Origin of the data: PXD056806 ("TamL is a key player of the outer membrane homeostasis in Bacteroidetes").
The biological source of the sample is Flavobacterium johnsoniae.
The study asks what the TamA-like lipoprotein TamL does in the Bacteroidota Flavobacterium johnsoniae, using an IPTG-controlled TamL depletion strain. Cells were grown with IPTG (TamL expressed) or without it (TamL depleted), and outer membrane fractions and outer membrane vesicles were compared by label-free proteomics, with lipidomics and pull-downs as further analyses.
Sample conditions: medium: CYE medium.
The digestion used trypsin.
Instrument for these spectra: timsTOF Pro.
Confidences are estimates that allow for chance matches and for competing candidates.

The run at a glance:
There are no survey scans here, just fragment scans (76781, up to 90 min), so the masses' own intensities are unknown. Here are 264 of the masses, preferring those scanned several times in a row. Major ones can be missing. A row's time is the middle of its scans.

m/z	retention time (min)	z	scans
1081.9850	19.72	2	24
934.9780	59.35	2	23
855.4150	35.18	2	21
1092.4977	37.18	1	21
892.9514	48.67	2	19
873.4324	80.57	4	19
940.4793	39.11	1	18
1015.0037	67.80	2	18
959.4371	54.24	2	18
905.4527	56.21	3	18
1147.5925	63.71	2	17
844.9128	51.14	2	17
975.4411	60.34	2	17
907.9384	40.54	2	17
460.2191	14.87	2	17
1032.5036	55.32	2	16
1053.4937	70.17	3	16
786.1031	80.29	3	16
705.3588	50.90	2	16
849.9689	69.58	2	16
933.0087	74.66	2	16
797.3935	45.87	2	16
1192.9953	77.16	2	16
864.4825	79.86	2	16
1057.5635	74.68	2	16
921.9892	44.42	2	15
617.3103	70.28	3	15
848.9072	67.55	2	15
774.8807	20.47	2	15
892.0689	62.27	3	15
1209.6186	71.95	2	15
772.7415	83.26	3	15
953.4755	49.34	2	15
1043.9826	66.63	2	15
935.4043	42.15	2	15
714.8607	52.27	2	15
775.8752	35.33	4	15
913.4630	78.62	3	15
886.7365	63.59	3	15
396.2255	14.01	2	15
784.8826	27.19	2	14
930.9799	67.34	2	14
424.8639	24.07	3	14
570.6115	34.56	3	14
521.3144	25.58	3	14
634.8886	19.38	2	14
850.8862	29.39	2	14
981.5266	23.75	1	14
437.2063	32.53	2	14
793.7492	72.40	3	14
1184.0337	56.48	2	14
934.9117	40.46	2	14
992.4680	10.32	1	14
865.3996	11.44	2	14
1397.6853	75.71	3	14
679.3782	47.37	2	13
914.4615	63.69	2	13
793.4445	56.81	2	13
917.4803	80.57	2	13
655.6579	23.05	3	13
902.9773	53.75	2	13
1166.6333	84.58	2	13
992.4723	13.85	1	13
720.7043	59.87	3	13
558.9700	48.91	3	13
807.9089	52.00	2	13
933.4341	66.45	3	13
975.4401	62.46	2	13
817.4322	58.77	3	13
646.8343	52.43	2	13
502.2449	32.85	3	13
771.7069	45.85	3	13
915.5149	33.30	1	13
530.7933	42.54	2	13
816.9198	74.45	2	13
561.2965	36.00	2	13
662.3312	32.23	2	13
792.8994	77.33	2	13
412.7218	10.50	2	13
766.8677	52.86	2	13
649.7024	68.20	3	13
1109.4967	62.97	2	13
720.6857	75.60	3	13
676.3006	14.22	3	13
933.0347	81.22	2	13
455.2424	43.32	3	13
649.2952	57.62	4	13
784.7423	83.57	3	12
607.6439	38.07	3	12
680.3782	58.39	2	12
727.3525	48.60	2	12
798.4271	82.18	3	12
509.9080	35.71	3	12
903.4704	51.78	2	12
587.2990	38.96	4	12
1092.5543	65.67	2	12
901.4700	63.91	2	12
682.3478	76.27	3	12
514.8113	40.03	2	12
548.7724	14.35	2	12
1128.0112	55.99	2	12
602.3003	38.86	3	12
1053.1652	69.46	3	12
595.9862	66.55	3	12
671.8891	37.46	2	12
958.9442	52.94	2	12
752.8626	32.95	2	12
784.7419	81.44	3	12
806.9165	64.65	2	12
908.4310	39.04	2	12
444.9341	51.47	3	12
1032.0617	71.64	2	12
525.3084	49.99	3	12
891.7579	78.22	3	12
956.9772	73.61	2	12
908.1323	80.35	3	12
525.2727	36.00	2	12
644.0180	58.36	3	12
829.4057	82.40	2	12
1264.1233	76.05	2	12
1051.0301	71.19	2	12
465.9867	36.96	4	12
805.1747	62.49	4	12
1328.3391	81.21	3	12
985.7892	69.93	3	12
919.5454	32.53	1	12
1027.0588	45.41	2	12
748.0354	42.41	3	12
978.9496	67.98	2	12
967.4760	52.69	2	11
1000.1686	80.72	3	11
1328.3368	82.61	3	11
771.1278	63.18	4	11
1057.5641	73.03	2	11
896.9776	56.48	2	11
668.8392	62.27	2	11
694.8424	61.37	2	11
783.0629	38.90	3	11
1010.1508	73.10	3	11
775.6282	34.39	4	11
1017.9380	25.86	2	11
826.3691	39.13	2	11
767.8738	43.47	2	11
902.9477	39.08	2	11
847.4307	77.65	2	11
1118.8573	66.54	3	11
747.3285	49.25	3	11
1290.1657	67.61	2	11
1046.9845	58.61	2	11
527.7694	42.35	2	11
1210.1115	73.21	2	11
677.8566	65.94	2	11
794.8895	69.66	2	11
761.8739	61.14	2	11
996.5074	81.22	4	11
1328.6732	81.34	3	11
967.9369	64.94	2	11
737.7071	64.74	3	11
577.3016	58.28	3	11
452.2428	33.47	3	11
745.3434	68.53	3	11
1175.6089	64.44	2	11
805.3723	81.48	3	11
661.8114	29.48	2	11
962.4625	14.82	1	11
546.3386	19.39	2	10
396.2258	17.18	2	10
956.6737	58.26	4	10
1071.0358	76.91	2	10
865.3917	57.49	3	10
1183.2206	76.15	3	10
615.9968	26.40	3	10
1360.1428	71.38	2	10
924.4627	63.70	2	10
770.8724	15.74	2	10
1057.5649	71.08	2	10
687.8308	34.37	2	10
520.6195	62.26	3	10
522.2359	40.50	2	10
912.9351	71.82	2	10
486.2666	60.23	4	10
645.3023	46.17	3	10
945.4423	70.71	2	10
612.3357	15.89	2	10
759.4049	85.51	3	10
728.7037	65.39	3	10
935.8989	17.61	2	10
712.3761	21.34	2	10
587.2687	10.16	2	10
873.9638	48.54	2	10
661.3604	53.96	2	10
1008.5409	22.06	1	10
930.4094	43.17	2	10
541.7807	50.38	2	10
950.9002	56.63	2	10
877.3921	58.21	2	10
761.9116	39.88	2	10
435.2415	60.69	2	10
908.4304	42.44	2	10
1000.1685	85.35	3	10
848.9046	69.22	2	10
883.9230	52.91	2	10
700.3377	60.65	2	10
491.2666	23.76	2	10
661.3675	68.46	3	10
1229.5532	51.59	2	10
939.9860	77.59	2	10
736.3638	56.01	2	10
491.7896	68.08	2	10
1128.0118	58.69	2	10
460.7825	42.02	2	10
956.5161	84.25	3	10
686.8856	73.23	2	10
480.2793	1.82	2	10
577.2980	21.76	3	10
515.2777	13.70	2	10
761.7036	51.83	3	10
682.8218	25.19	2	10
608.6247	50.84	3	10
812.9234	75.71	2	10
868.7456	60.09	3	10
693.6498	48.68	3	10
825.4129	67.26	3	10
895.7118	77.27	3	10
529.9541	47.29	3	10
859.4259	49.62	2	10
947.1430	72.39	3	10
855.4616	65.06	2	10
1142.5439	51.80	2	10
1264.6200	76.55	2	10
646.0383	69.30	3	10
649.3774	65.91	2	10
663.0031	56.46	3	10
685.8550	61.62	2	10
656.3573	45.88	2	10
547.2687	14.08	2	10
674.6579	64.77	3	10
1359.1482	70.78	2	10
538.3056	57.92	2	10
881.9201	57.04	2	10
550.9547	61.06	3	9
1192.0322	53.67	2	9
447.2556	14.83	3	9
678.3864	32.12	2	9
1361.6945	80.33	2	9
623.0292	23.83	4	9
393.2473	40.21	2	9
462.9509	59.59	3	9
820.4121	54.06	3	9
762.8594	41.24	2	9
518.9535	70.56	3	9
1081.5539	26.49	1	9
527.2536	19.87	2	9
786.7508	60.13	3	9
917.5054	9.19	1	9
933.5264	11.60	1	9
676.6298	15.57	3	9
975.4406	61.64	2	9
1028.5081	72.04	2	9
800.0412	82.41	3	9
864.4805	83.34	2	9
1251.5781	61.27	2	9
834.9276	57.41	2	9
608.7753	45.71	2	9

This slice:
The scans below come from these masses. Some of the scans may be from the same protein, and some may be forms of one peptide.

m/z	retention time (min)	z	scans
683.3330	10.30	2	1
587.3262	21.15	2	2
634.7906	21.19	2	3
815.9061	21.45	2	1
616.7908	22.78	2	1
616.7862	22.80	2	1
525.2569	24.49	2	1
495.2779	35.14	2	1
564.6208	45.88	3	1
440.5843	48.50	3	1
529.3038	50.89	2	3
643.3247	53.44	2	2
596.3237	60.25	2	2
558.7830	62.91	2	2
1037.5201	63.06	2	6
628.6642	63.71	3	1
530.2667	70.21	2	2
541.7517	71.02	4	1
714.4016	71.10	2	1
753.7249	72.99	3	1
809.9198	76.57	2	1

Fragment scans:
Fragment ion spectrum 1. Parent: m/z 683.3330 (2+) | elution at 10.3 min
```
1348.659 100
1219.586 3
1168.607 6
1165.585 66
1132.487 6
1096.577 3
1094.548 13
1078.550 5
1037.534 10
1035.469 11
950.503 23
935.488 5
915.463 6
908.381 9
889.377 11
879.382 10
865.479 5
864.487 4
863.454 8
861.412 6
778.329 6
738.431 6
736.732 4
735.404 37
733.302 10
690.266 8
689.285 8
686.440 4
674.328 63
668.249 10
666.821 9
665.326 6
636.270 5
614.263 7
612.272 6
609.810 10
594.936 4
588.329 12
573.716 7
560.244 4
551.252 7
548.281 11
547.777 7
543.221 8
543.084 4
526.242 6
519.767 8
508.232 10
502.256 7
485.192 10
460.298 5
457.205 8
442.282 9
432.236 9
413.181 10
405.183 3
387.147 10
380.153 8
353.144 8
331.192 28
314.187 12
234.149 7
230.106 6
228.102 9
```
Fragment matches: y2 at 234.15, y3 at 331.19, y7²⁺ at 432.24, b6-H2O at 485.19, y10²⁺ at 547.78, y5 at 588.33, y12-H2O²⁺ at 609.81, parent-H2O²⁺ at 674.33, y6 at 735.40, b8 at 778.33, y7 at 863.45, b9-H2O at 889.38, y8 at 950.50, b10 at 1035.47, y9 at 1037.53, y10 at 1094.55, y11 at 1165.59, y12-NH3 at 1219.59
Best candidate: EAAGSSQFEKPSK
Confidence in the match: firm, 99%

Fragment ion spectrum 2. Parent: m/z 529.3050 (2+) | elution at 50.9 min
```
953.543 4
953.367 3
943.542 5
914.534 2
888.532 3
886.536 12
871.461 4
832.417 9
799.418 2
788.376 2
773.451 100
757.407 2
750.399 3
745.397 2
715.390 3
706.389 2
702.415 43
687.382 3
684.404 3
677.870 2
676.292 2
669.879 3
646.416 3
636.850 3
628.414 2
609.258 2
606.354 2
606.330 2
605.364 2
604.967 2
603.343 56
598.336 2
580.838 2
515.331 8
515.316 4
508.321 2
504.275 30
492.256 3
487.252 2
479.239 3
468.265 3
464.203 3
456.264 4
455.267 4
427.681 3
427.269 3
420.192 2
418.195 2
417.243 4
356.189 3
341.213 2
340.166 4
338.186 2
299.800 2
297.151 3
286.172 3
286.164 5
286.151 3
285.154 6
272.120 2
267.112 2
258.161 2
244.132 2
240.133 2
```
Fragment matches: b3 at 285.15, y2-H2O at 286.15, internal VVS at 286.17, b4-H2O at 338.19, b4 at 356.19, y3 at 417.24, b5 at 455.27, y4-NH3 at 487.25, y4 at 504.28, y5 at 603.34, y6-H2O at 684.40, y6 at 702.42, y7 at 773.45, y8 at 886.54, y9 at 943.54
Best candidate: NGLAVVSIER
Confidence in the match: firm, 99%

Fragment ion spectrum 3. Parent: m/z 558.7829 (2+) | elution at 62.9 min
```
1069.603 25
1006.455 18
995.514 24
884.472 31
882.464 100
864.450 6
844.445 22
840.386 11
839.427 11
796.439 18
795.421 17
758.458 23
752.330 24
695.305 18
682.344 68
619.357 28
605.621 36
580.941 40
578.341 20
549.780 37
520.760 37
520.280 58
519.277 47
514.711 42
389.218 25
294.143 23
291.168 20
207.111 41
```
Fragment matches: a2 at 207.11, y3 at 291.17, a3 at 294.14, y7-H2O²⁺ at 389.22, y5 at 519.28, parent-H2O²⁺ at 549.78, y6 at 682.34, b6-H2O at 695.31, y7 at 795.42, y8-H2O at 864.45, y8 at 882.46
Best candidate: SFSLYDISGK
Confidence in the match: firm, 99%

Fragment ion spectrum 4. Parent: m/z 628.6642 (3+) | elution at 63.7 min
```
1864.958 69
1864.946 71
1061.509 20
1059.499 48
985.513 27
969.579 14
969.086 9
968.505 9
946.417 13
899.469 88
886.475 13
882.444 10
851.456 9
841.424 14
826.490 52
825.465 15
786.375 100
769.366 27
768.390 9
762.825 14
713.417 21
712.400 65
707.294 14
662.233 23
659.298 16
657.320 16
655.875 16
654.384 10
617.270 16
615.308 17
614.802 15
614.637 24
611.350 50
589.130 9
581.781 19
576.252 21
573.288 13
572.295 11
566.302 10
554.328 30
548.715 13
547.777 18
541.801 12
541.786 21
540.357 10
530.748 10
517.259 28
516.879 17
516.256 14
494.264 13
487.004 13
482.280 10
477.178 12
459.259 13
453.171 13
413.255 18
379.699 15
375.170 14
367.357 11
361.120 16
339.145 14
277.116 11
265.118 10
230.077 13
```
Fragment matches: b2 at 230.08, b3 at 361.12, internal DMK at 375.17, y6 at 554.33, b5 at 576.25, y7 at 611.35, b12-NH3²⁺ at 657.32, y8 at 712.40, b7-NH3 at 769.37, b7 at 786.38, b8-NH3 at 882.44, b8 at 899.47, y10 at 985.51, b9 at 1059.50
Best candidate: NDMKSPIIC[Carbamidomethyl]LTGPPGVGK
Confidence in the match: firm, 99%

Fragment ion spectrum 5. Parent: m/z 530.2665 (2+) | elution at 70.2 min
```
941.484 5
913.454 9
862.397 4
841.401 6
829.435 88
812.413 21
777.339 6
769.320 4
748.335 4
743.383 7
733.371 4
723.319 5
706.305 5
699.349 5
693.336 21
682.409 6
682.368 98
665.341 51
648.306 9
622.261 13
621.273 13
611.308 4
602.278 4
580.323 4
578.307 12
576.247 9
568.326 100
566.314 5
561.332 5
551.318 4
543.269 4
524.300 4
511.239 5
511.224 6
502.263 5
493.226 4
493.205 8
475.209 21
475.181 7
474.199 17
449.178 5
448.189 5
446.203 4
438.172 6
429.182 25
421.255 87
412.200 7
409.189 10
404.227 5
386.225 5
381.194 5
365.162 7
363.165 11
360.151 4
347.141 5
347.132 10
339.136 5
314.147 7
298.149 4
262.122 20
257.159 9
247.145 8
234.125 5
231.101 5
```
Fragment matches: b2 at 231.10, internal FV at 247.15, y2-NH3 at 257.16, b3-H2O at 360.15, internal TFN at 363.17, y3-NH3 at 404.23, internal FNF at 409.19, y3 at 421.26, b4-H2O at 474.20, b4-NH3 at 475.18, y4 at 568.33, b5-H2O at 621.27, y5-NH3 at 665.34, y5 at 682.37, b6-NH3 at 769.32, y6-NH3 at 812.41, y6 at 829.44, y7-NH3 at 913.45
Best candidate: ETFNFFVR
Confidence in the match: firm, 99%

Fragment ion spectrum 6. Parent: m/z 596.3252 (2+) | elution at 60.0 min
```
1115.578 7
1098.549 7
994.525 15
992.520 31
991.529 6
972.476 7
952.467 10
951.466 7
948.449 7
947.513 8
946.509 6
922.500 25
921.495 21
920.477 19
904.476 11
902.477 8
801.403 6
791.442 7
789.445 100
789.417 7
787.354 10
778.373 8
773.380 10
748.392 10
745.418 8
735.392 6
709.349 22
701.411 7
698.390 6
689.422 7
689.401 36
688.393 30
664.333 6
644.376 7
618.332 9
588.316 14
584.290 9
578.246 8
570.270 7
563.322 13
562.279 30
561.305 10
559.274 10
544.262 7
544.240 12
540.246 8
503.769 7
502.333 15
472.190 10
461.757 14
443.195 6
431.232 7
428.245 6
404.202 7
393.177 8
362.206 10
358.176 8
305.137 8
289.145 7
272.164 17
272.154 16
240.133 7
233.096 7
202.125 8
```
Fragment matches: b3 at 272.16, y4 at 502.33, y6 at 688.39, y7 at 789.45, y8-H2O at 902.48, y8 at 920.48, y9 at 991.53
Best candidate: SLAMTGEITLR
Confidence in the match: firm, 99%

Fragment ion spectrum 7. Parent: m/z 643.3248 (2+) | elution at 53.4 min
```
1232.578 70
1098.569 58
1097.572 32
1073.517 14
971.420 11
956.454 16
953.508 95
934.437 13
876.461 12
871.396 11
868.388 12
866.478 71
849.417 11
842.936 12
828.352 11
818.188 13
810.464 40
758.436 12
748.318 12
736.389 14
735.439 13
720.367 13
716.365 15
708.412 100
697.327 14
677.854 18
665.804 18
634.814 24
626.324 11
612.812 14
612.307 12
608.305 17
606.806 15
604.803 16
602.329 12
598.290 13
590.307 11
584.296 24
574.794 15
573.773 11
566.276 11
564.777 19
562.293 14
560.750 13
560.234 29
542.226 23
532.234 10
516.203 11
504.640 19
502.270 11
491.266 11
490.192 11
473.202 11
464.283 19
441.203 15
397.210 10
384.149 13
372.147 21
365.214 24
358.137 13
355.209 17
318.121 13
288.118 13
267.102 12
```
Fragment matches: y3 at 365.21, y4 at 464.28, internal PFVF at 491.27, b7-H2O at 560.23, y12-NH3²⁺ at 584.30, parent-NH3²⁺ at 634.81, y6 at 708.41, y8 at 866.48, y9 at 953.51, y11 at 1097.57
Best candidate: TSGSSGTPFVFAK
Confidence in the match: firm, 99%

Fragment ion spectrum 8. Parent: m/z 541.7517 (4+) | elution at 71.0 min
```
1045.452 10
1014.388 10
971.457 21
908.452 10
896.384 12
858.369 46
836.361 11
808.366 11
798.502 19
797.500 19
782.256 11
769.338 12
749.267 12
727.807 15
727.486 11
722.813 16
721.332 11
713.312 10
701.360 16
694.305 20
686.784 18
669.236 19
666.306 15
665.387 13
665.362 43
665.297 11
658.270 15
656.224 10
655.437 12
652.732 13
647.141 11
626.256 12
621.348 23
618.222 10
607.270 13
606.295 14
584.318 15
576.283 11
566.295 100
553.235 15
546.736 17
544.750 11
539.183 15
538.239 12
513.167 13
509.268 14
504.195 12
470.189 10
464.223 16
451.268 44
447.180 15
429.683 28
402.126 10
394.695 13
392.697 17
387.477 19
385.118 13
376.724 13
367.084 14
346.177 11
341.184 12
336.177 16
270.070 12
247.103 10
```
Fragment matches: none made
Best candidate: not identified

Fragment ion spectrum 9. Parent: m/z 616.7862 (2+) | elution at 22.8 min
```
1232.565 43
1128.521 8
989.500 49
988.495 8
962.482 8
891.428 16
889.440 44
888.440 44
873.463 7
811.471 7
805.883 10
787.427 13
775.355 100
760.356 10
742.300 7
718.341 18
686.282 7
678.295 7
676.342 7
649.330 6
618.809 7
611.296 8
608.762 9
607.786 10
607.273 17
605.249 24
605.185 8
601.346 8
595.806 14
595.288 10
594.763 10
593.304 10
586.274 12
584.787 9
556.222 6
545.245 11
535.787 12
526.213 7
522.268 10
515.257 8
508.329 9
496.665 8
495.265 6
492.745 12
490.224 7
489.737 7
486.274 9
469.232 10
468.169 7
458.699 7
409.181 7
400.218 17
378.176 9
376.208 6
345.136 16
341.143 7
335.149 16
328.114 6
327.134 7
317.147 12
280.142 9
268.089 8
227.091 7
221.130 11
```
Fragment matches: a3 at 317.15, b3-H2O at 327.13, b3-NH3 at 328.11, b3 at 345.14, y4 at 490.22, y5 at 605.25, parent-H2O²⁺ at 607.79, b6-NH3 at 611.30, y6 at 718.34, y7 at 775.36, y8 at 888.44, y8 13C at 889.44, y9 at 989.50, parent at 1232.57
Best candidate: NETLGIDDNNK
Confidence in the match: good, 90%

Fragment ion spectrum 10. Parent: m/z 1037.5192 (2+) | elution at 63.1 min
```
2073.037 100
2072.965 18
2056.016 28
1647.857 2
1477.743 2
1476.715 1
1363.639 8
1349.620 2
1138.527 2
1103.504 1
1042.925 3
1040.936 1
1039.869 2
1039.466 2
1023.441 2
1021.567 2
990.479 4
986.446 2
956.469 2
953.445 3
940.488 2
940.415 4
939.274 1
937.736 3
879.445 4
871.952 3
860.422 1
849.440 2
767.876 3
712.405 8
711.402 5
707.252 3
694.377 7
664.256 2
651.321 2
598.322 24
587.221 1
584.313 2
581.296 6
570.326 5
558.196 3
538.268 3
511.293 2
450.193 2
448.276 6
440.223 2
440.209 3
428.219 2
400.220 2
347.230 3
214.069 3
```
Fragment matches: none made
Best candidate: unassigned

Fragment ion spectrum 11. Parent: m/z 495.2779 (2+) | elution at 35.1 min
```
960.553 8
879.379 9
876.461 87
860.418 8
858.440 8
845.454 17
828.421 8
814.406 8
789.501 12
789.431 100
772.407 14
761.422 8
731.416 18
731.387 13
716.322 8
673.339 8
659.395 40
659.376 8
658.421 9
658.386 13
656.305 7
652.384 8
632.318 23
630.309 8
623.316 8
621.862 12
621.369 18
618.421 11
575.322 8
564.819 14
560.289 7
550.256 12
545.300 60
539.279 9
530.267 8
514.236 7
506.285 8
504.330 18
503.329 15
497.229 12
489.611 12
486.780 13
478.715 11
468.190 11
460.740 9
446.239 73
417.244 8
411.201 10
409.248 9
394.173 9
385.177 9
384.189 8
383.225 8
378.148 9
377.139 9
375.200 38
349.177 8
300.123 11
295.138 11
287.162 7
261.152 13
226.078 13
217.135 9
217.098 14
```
Fragment matches: y2 at 261.15, y3 at 375.20, y4 at 446.24, y5 at 545.30, y6 at 658.39, y7-NH3 at 772.41, y7 at 789.43, y8-H2O at 858.44, y8 at 876.46
Best candidate: ISMLVANNK
Confidence in the match: firm, 99%

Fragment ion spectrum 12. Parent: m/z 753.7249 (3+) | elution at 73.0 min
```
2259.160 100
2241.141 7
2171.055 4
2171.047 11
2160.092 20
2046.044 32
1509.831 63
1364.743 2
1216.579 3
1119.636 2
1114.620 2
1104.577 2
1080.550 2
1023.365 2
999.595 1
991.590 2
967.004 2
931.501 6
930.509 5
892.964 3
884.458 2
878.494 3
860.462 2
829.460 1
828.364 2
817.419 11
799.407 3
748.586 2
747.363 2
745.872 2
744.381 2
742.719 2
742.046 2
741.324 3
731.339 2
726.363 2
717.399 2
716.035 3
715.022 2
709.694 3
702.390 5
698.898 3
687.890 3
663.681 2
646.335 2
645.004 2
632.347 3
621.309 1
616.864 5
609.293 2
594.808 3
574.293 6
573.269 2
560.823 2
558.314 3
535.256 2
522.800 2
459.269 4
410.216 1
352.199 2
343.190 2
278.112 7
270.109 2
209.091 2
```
Fragment matches: y6-NH3²⁺ at 343.19, y4 at 459.27, b11²⁺ at 573.27, y5 at 574.29, y18³⁺ at 663.68, y12²⁺ at 687.89, y6 at 702.39, b7 at 741.32, y7-H2O at 799.41, y7 at 817.42, b8 at 828.36, y16-NH3²⁺ at 884.46, y16²⁺ at 892.96, y8 at 930.51, y20²⁺ at 1080.55, y10 at 1114.62, b12 at 1216.58, y19 at 2046.04, y20 at 2160.09, parent at 2259.16
Best candidate: VNGGFEHSGLFALIDKDGNIR
Confidence in the match: firm, 99%

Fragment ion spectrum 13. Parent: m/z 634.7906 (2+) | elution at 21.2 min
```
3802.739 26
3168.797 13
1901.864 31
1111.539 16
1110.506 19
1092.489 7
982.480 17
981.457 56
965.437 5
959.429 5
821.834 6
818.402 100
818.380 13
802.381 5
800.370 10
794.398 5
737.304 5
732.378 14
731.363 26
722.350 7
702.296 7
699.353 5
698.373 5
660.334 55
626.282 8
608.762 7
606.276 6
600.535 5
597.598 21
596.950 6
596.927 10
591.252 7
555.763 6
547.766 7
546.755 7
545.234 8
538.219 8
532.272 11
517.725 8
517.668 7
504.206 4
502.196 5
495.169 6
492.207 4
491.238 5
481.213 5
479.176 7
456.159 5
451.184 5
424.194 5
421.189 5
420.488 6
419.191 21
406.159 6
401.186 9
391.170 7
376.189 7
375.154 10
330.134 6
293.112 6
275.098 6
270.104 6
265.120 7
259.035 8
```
Fragment matches: internal EY-CO at 265.12, b3-H2O at 270.10, internal EY at 293.11, y3-H2O at 401.19, y3 at 419.19, b4 at 451.18, y8²⁺ at 491.24, y4 at 532.27, b5 at 538.22, y9-H2O²⁺ at 546.76, y9²⁺ at 555.76, b6-H2O at 591.25, parent-NH3²⁺ at 626.28, y5 at 660.33, y6 at 731.36, b7 at 737.30, y7 at 818.40, y8 at 981.46, y9-H2O at 1092.49, y9 at 1110.51
Best candidate: SAEYSAQIEDR
Confidence in the match: firm, 99%

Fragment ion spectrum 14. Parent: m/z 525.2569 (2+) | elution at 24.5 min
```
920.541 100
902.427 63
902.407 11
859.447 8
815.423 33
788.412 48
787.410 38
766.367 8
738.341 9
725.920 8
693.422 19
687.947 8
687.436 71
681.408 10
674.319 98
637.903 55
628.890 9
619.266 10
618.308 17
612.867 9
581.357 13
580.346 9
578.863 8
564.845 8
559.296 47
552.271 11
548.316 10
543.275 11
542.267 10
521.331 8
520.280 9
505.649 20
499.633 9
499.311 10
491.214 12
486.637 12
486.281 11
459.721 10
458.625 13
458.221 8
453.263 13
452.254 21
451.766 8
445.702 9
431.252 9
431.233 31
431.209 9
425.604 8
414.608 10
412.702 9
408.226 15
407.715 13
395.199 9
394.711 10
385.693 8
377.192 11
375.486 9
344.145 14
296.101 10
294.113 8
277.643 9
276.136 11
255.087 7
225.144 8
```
Fragment matches: internal DLD at 344.15, y6-NH3²⁺ at 385.69, y3 at 431.23, b4 at 491.21, y4-NH3 at 542.27, y4 at 559.30, b5 at 619.27, y5 at 674.32, y6 at 787.41, y7 at 902.43
Best candidate: FDLDQQQR
Confidence in the match: firm, 99%

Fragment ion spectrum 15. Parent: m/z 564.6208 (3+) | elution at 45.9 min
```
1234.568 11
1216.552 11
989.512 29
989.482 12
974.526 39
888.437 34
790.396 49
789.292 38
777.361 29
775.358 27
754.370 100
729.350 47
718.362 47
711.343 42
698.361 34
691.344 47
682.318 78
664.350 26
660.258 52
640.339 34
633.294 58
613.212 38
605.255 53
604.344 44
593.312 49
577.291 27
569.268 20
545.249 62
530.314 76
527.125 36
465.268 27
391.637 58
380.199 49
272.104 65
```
Relative to scan 9, the neutral mass is about 459.28 Da heavier. Shared peaks include scan 9's y5, y7, y8 and y9.
Fragment matches: b11-NH3²⁺ at 593.31, y5 at 605.26, y13²⁺ at 754.37, y7 at 775.36, y8 at 888.44, b9 at 974.53, y9 at 989.48
Best candidate: IAFKNETLGIDDNNK
Confidence in the match: good, 90%

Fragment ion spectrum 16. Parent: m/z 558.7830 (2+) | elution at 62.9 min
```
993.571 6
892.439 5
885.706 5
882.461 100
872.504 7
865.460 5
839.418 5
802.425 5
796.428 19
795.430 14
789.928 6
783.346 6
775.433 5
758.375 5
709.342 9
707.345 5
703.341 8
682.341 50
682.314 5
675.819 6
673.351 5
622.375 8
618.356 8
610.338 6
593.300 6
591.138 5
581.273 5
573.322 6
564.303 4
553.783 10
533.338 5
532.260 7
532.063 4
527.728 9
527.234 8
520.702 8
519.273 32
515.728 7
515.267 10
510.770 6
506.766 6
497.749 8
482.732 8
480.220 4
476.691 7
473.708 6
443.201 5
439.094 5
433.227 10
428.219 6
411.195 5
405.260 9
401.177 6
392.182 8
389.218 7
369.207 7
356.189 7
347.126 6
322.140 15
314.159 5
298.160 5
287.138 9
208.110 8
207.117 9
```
The same precursor as scan 3 and at about the same time. The peaks in common include scan 3's y5, y6, y7 and y8.
Fragment matches: b3 at 322.14, internal LYD at 392.18, y9²⁺ at 515.27, y5 at 519.27, y6 at 682.34, y7 at 795.43, y8 at 882.46
Best candidate: SFSLYDISGK
Confidence in the match: firm, 99%

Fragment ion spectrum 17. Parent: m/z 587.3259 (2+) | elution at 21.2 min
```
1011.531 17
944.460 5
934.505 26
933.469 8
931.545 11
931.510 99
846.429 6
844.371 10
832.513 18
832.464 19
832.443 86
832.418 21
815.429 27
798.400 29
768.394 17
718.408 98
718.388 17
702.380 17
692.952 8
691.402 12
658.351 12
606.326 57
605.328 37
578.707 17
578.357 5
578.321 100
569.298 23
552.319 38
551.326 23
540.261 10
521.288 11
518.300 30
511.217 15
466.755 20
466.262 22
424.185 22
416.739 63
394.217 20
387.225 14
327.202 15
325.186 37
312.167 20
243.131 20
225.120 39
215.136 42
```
Fragment matches: a2 at 215.14, b2-H2O at 225.12, b2 at 243.13, internal LVN at 327.20, y3-NH3 at 387.23, y8²⁺ at 466.26, y4 at 518.30, b5-H2O at 551.33, parent-H2O²⁺ at 578.32, y5 at 605.33, y6 at 718.41, y7-NH3 at 815.43, y7 at 832.44, y8 at 931.51
Best candidate: ELVNLSNKEK
Confidence in the match: firm, 99%

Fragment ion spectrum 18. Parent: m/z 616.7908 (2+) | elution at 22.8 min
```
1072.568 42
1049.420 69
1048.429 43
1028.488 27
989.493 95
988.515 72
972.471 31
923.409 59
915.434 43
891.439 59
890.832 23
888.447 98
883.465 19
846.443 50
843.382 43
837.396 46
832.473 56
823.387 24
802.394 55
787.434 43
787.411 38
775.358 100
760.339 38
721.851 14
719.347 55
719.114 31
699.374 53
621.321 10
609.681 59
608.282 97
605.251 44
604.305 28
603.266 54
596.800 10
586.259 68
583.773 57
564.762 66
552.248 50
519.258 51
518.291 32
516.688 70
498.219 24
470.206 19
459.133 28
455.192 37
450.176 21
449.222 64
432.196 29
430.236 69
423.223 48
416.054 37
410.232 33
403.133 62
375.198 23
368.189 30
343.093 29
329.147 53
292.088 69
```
The same precursor as scan 9 and at about the same time. Recurring here: that scan's y5, y7, y8 and y9.
Fragment matches: y3 at 375.20, b5-NH3 at 498.22, y5 at 605.25, parent-NH3²⁺ at 608.28, y7 at 775.36, y8 at 888.45, y9-NH3 at 972.47, y9 at 989.49
Best candidate: NETLGIDDNNK
Confidence in the match: firm, 99%

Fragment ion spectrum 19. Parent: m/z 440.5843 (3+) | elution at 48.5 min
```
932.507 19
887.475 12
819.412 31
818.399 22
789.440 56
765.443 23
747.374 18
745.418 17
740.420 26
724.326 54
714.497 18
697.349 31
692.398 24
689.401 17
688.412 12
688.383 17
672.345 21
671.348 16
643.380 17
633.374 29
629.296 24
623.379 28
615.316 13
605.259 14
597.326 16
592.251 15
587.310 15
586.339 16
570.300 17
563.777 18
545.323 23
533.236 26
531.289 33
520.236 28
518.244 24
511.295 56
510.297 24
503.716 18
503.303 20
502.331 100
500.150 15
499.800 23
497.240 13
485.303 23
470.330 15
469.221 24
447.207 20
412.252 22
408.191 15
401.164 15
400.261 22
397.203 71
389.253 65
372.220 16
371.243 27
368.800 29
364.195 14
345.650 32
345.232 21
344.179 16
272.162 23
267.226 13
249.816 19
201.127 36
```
Relative to scan 6, this peptide measures about 128.10 Da heavier. Recurring here: that scan's y4 and y7. Moved by the same mass: that scan's b3 to 400.26 (b4 here).
Fragment matches: internal EIT at 344.18, y3-H2O at 371.24, y3-NH3 at 372.22, y3 at 389.25, b4 at 400.26, y4-NH3 at 485.30, y4 at 502.33, b5 at 531.29, y11-H2O²⁺ at 587.31, b6-NH3 at 615.32, b7-H2O at 671.35, b7-NH3 at 672.35, y6 at 688.41, y7 at 789.44, b8 at 818.40
Best candidate: KSLAMTGEITLR
Confidence in the match: good, 90%

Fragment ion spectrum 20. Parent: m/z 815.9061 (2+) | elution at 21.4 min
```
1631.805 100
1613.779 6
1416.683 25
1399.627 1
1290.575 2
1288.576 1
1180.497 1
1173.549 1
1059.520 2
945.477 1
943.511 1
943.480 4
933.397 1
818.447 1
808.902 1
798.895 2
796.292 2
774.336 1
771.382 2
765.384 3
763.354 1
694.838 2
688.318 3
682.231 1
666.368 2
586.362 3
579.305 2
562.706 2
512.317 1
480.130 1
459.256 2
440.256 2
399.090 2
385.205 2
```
Fragment matches: b4-H2O at 440.26, y4-NH3 at 512.32, y5 at 586.36, b6 at 688.32, y13²⁺ at 765.38, y8 at 943.51, y10 at 1173.55, y11 at 1288.58, y12-NH3 at 1399.63, y12 at 1416.68
Best candidate: TIKDDDENNGLIQR
Confidence in the match: good, 90%

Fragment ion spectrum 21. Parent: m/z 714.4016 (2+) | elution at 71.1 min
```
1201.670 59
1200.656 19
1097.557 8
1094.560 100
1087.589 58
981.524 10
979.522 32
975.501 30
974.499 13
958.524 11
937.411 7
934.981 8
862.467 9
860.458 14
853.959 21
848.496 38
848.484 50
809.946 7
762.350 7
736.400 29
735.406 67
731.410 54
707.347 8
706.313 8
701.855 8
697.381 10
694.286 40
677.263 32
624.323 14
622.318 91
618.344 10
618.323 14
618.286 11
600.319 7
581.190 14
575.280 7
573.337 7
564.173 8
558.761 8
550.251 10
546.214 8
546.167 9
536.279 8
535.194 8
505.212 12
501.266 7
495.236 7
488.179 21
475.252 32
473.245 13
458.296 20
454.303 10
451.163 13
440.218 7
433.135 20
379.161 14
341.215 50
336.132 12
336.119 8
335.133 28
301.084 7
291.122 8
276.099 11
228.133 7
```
Fragment matches: b2 at 228.13, b3 at 341.22, b4 at 454.30, y4 at 458.30, y5-H2O at 600.32, y5 at 618.32, b6 at 697.38, y6 at 731.41, y7 at 860.46, y8 at 974.50, y9 at 1087.59, y10 at 1200.66
Best candidate: NIILNEIC[Carbamidomethyl]PTIK
Confidence in the match: firm, 99%
Looks chimeric with: NGYDMLIFQAEK [z=2] - b3 at 335.13, y4 at 475.25, y5 at 622.32, b6 at 694.29, y6 at 735.41, y7 at 848.48, y8 at 979.52

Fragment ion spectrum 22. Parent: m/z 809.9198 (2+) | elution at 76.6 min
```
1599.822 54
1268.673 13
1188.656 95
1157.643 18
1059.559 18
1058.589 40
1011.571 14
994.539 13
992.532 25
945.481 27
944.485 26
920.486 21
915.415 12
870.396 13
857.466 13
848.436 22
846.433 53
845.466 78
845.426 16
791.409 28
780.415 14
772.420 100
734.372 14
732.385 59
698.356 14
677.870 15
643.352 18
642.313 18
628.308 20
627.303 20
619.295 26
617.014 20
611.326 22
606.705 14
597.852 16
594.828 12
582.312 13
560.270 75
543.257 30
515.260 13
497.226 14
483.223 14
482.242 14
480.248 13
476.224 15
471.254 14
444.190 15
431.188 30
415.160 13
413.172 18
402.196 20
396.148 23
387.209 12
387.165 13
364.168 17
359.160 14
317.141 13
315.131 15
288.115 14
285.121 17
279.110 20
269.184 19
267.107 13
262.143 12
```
Fragment matches: y2 at 262.14, b4 at 317.14, b5-H2O at 413.17, b5 at 431.19, y10²⁺ at 594.83, y5 at 619.30, b7 at 627.30, y6 at 732.39, y7 at 845.47, y8 at 992.53, y10 at 1188.66
Best candidate: AGTSNPVFILDEIDK
Confidence in the match: firm, 99%
Looks chimeric with: ASSSQVLVFSYIGMK [z=2] - b6 at 560.27, y5 at 611.33, y6 at 698.36, b8 at 772.42, y7 at 845.43

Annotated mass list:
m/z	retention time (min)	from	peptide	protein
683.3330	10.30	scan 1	EAAGSSQFEKPSK	Secretion system C-terminal sorting domain-containing protein (A5FEQ3)
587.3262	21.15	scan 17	ELVNLSNKEK	Transporter, SSS family (A0A1M5SIZ8)
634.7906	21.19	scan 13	SAEYSAQIEDR	C4-type zinc ribbon domain-containing protein (A0A1M7DL79)
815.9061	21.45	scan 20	TIKDDDENNGLIQR	corA
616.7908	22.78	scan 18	NETLGIDDNNK	Secretion system C-terminal sorting domain-containing protein (A5FEQ3)
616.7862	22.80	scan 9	NETLGIDDNNK	Secretion system C-terminal sorting domain-containing protein (A5FEQ3)
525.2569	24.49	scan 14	FDLDQQQR	lon
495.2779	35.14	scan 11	ISMLVANNK	Thioesterase (A0A1M5KQW3)
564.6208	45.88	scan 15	IAFKNETLGIDDNNK	Secretion system C-terminal sorting domain-containing protein (A5FEQ3)
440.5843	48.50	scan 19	KSLAMTGEITLR	lon
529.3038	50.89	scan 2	NGLAVVSIER	C4-type zinc ribbon domain-containing protein (A0A1M7DL79)
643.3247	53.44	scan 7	TSGSSGTPFVFAK	Coenzyme F390 synthetase-like protein (A5FL48)
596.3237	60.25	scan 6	SLAMTGEITLR	lon
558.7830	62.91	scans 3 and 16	SFSLYDISGK	Secretion system C-terminal sorting domain-containing protein (A5FEQ3)
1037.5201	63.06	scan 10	no label	-
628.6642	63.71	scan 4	NDMKSPIIC[Carbamidomethyl]LTGPPGVGK	lon
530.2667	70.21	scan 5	ETFNFFVR	corA
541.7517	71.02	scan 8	no label	-
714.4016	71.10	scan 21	NIILNEIC[Carbamidomethyl]PTIK	Coenzyme F390 synthetase-like protein (A5FL48)
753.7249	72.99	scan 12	VNGGFEHSGLFALIDKDGNIR	Electron transport protein SCO1/SenC (A5FJC0)
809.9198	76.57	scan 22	AGTSNPVFILDEIDK	lon

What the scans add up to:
- Scans 1, 3, 9, 15, 16 and 18: 4 peptides of Secretion system C-terminal sorting domain-containing protein (Fjoh_3296, A5FEQ3). These scans cover residues 341-353, 501-515 and 541-550 of its 599 residues.
- Scans 2 and 13: 2 peptides of C4-type zinc ribbon domain-containing protein (SAMN05444388_103218, A0A1M7DL79). These scans cover residues 172-182 and 196-205 of its 259 residues.
- Scans 4, 6, 14, 19 and 22: 5 peptides of Lon protease (lon, A5FG89). These scans cover residues 254-261, 379-396, 447-461 and 733-744 of its 817 residues.
- Scans 5 and 20: 2 peptides of Magnesium transport protein CorA (corA, A0A1M5M5I4). These scans cover residues 238-259 of its 357 residues.
- Scans 7 and 21: 2 peptides of Coenzyme F390 synthetase-like protein (Fjoh_1040, A5FL48). These scans cover residues 101-113 and 212-223 of its 436 residues.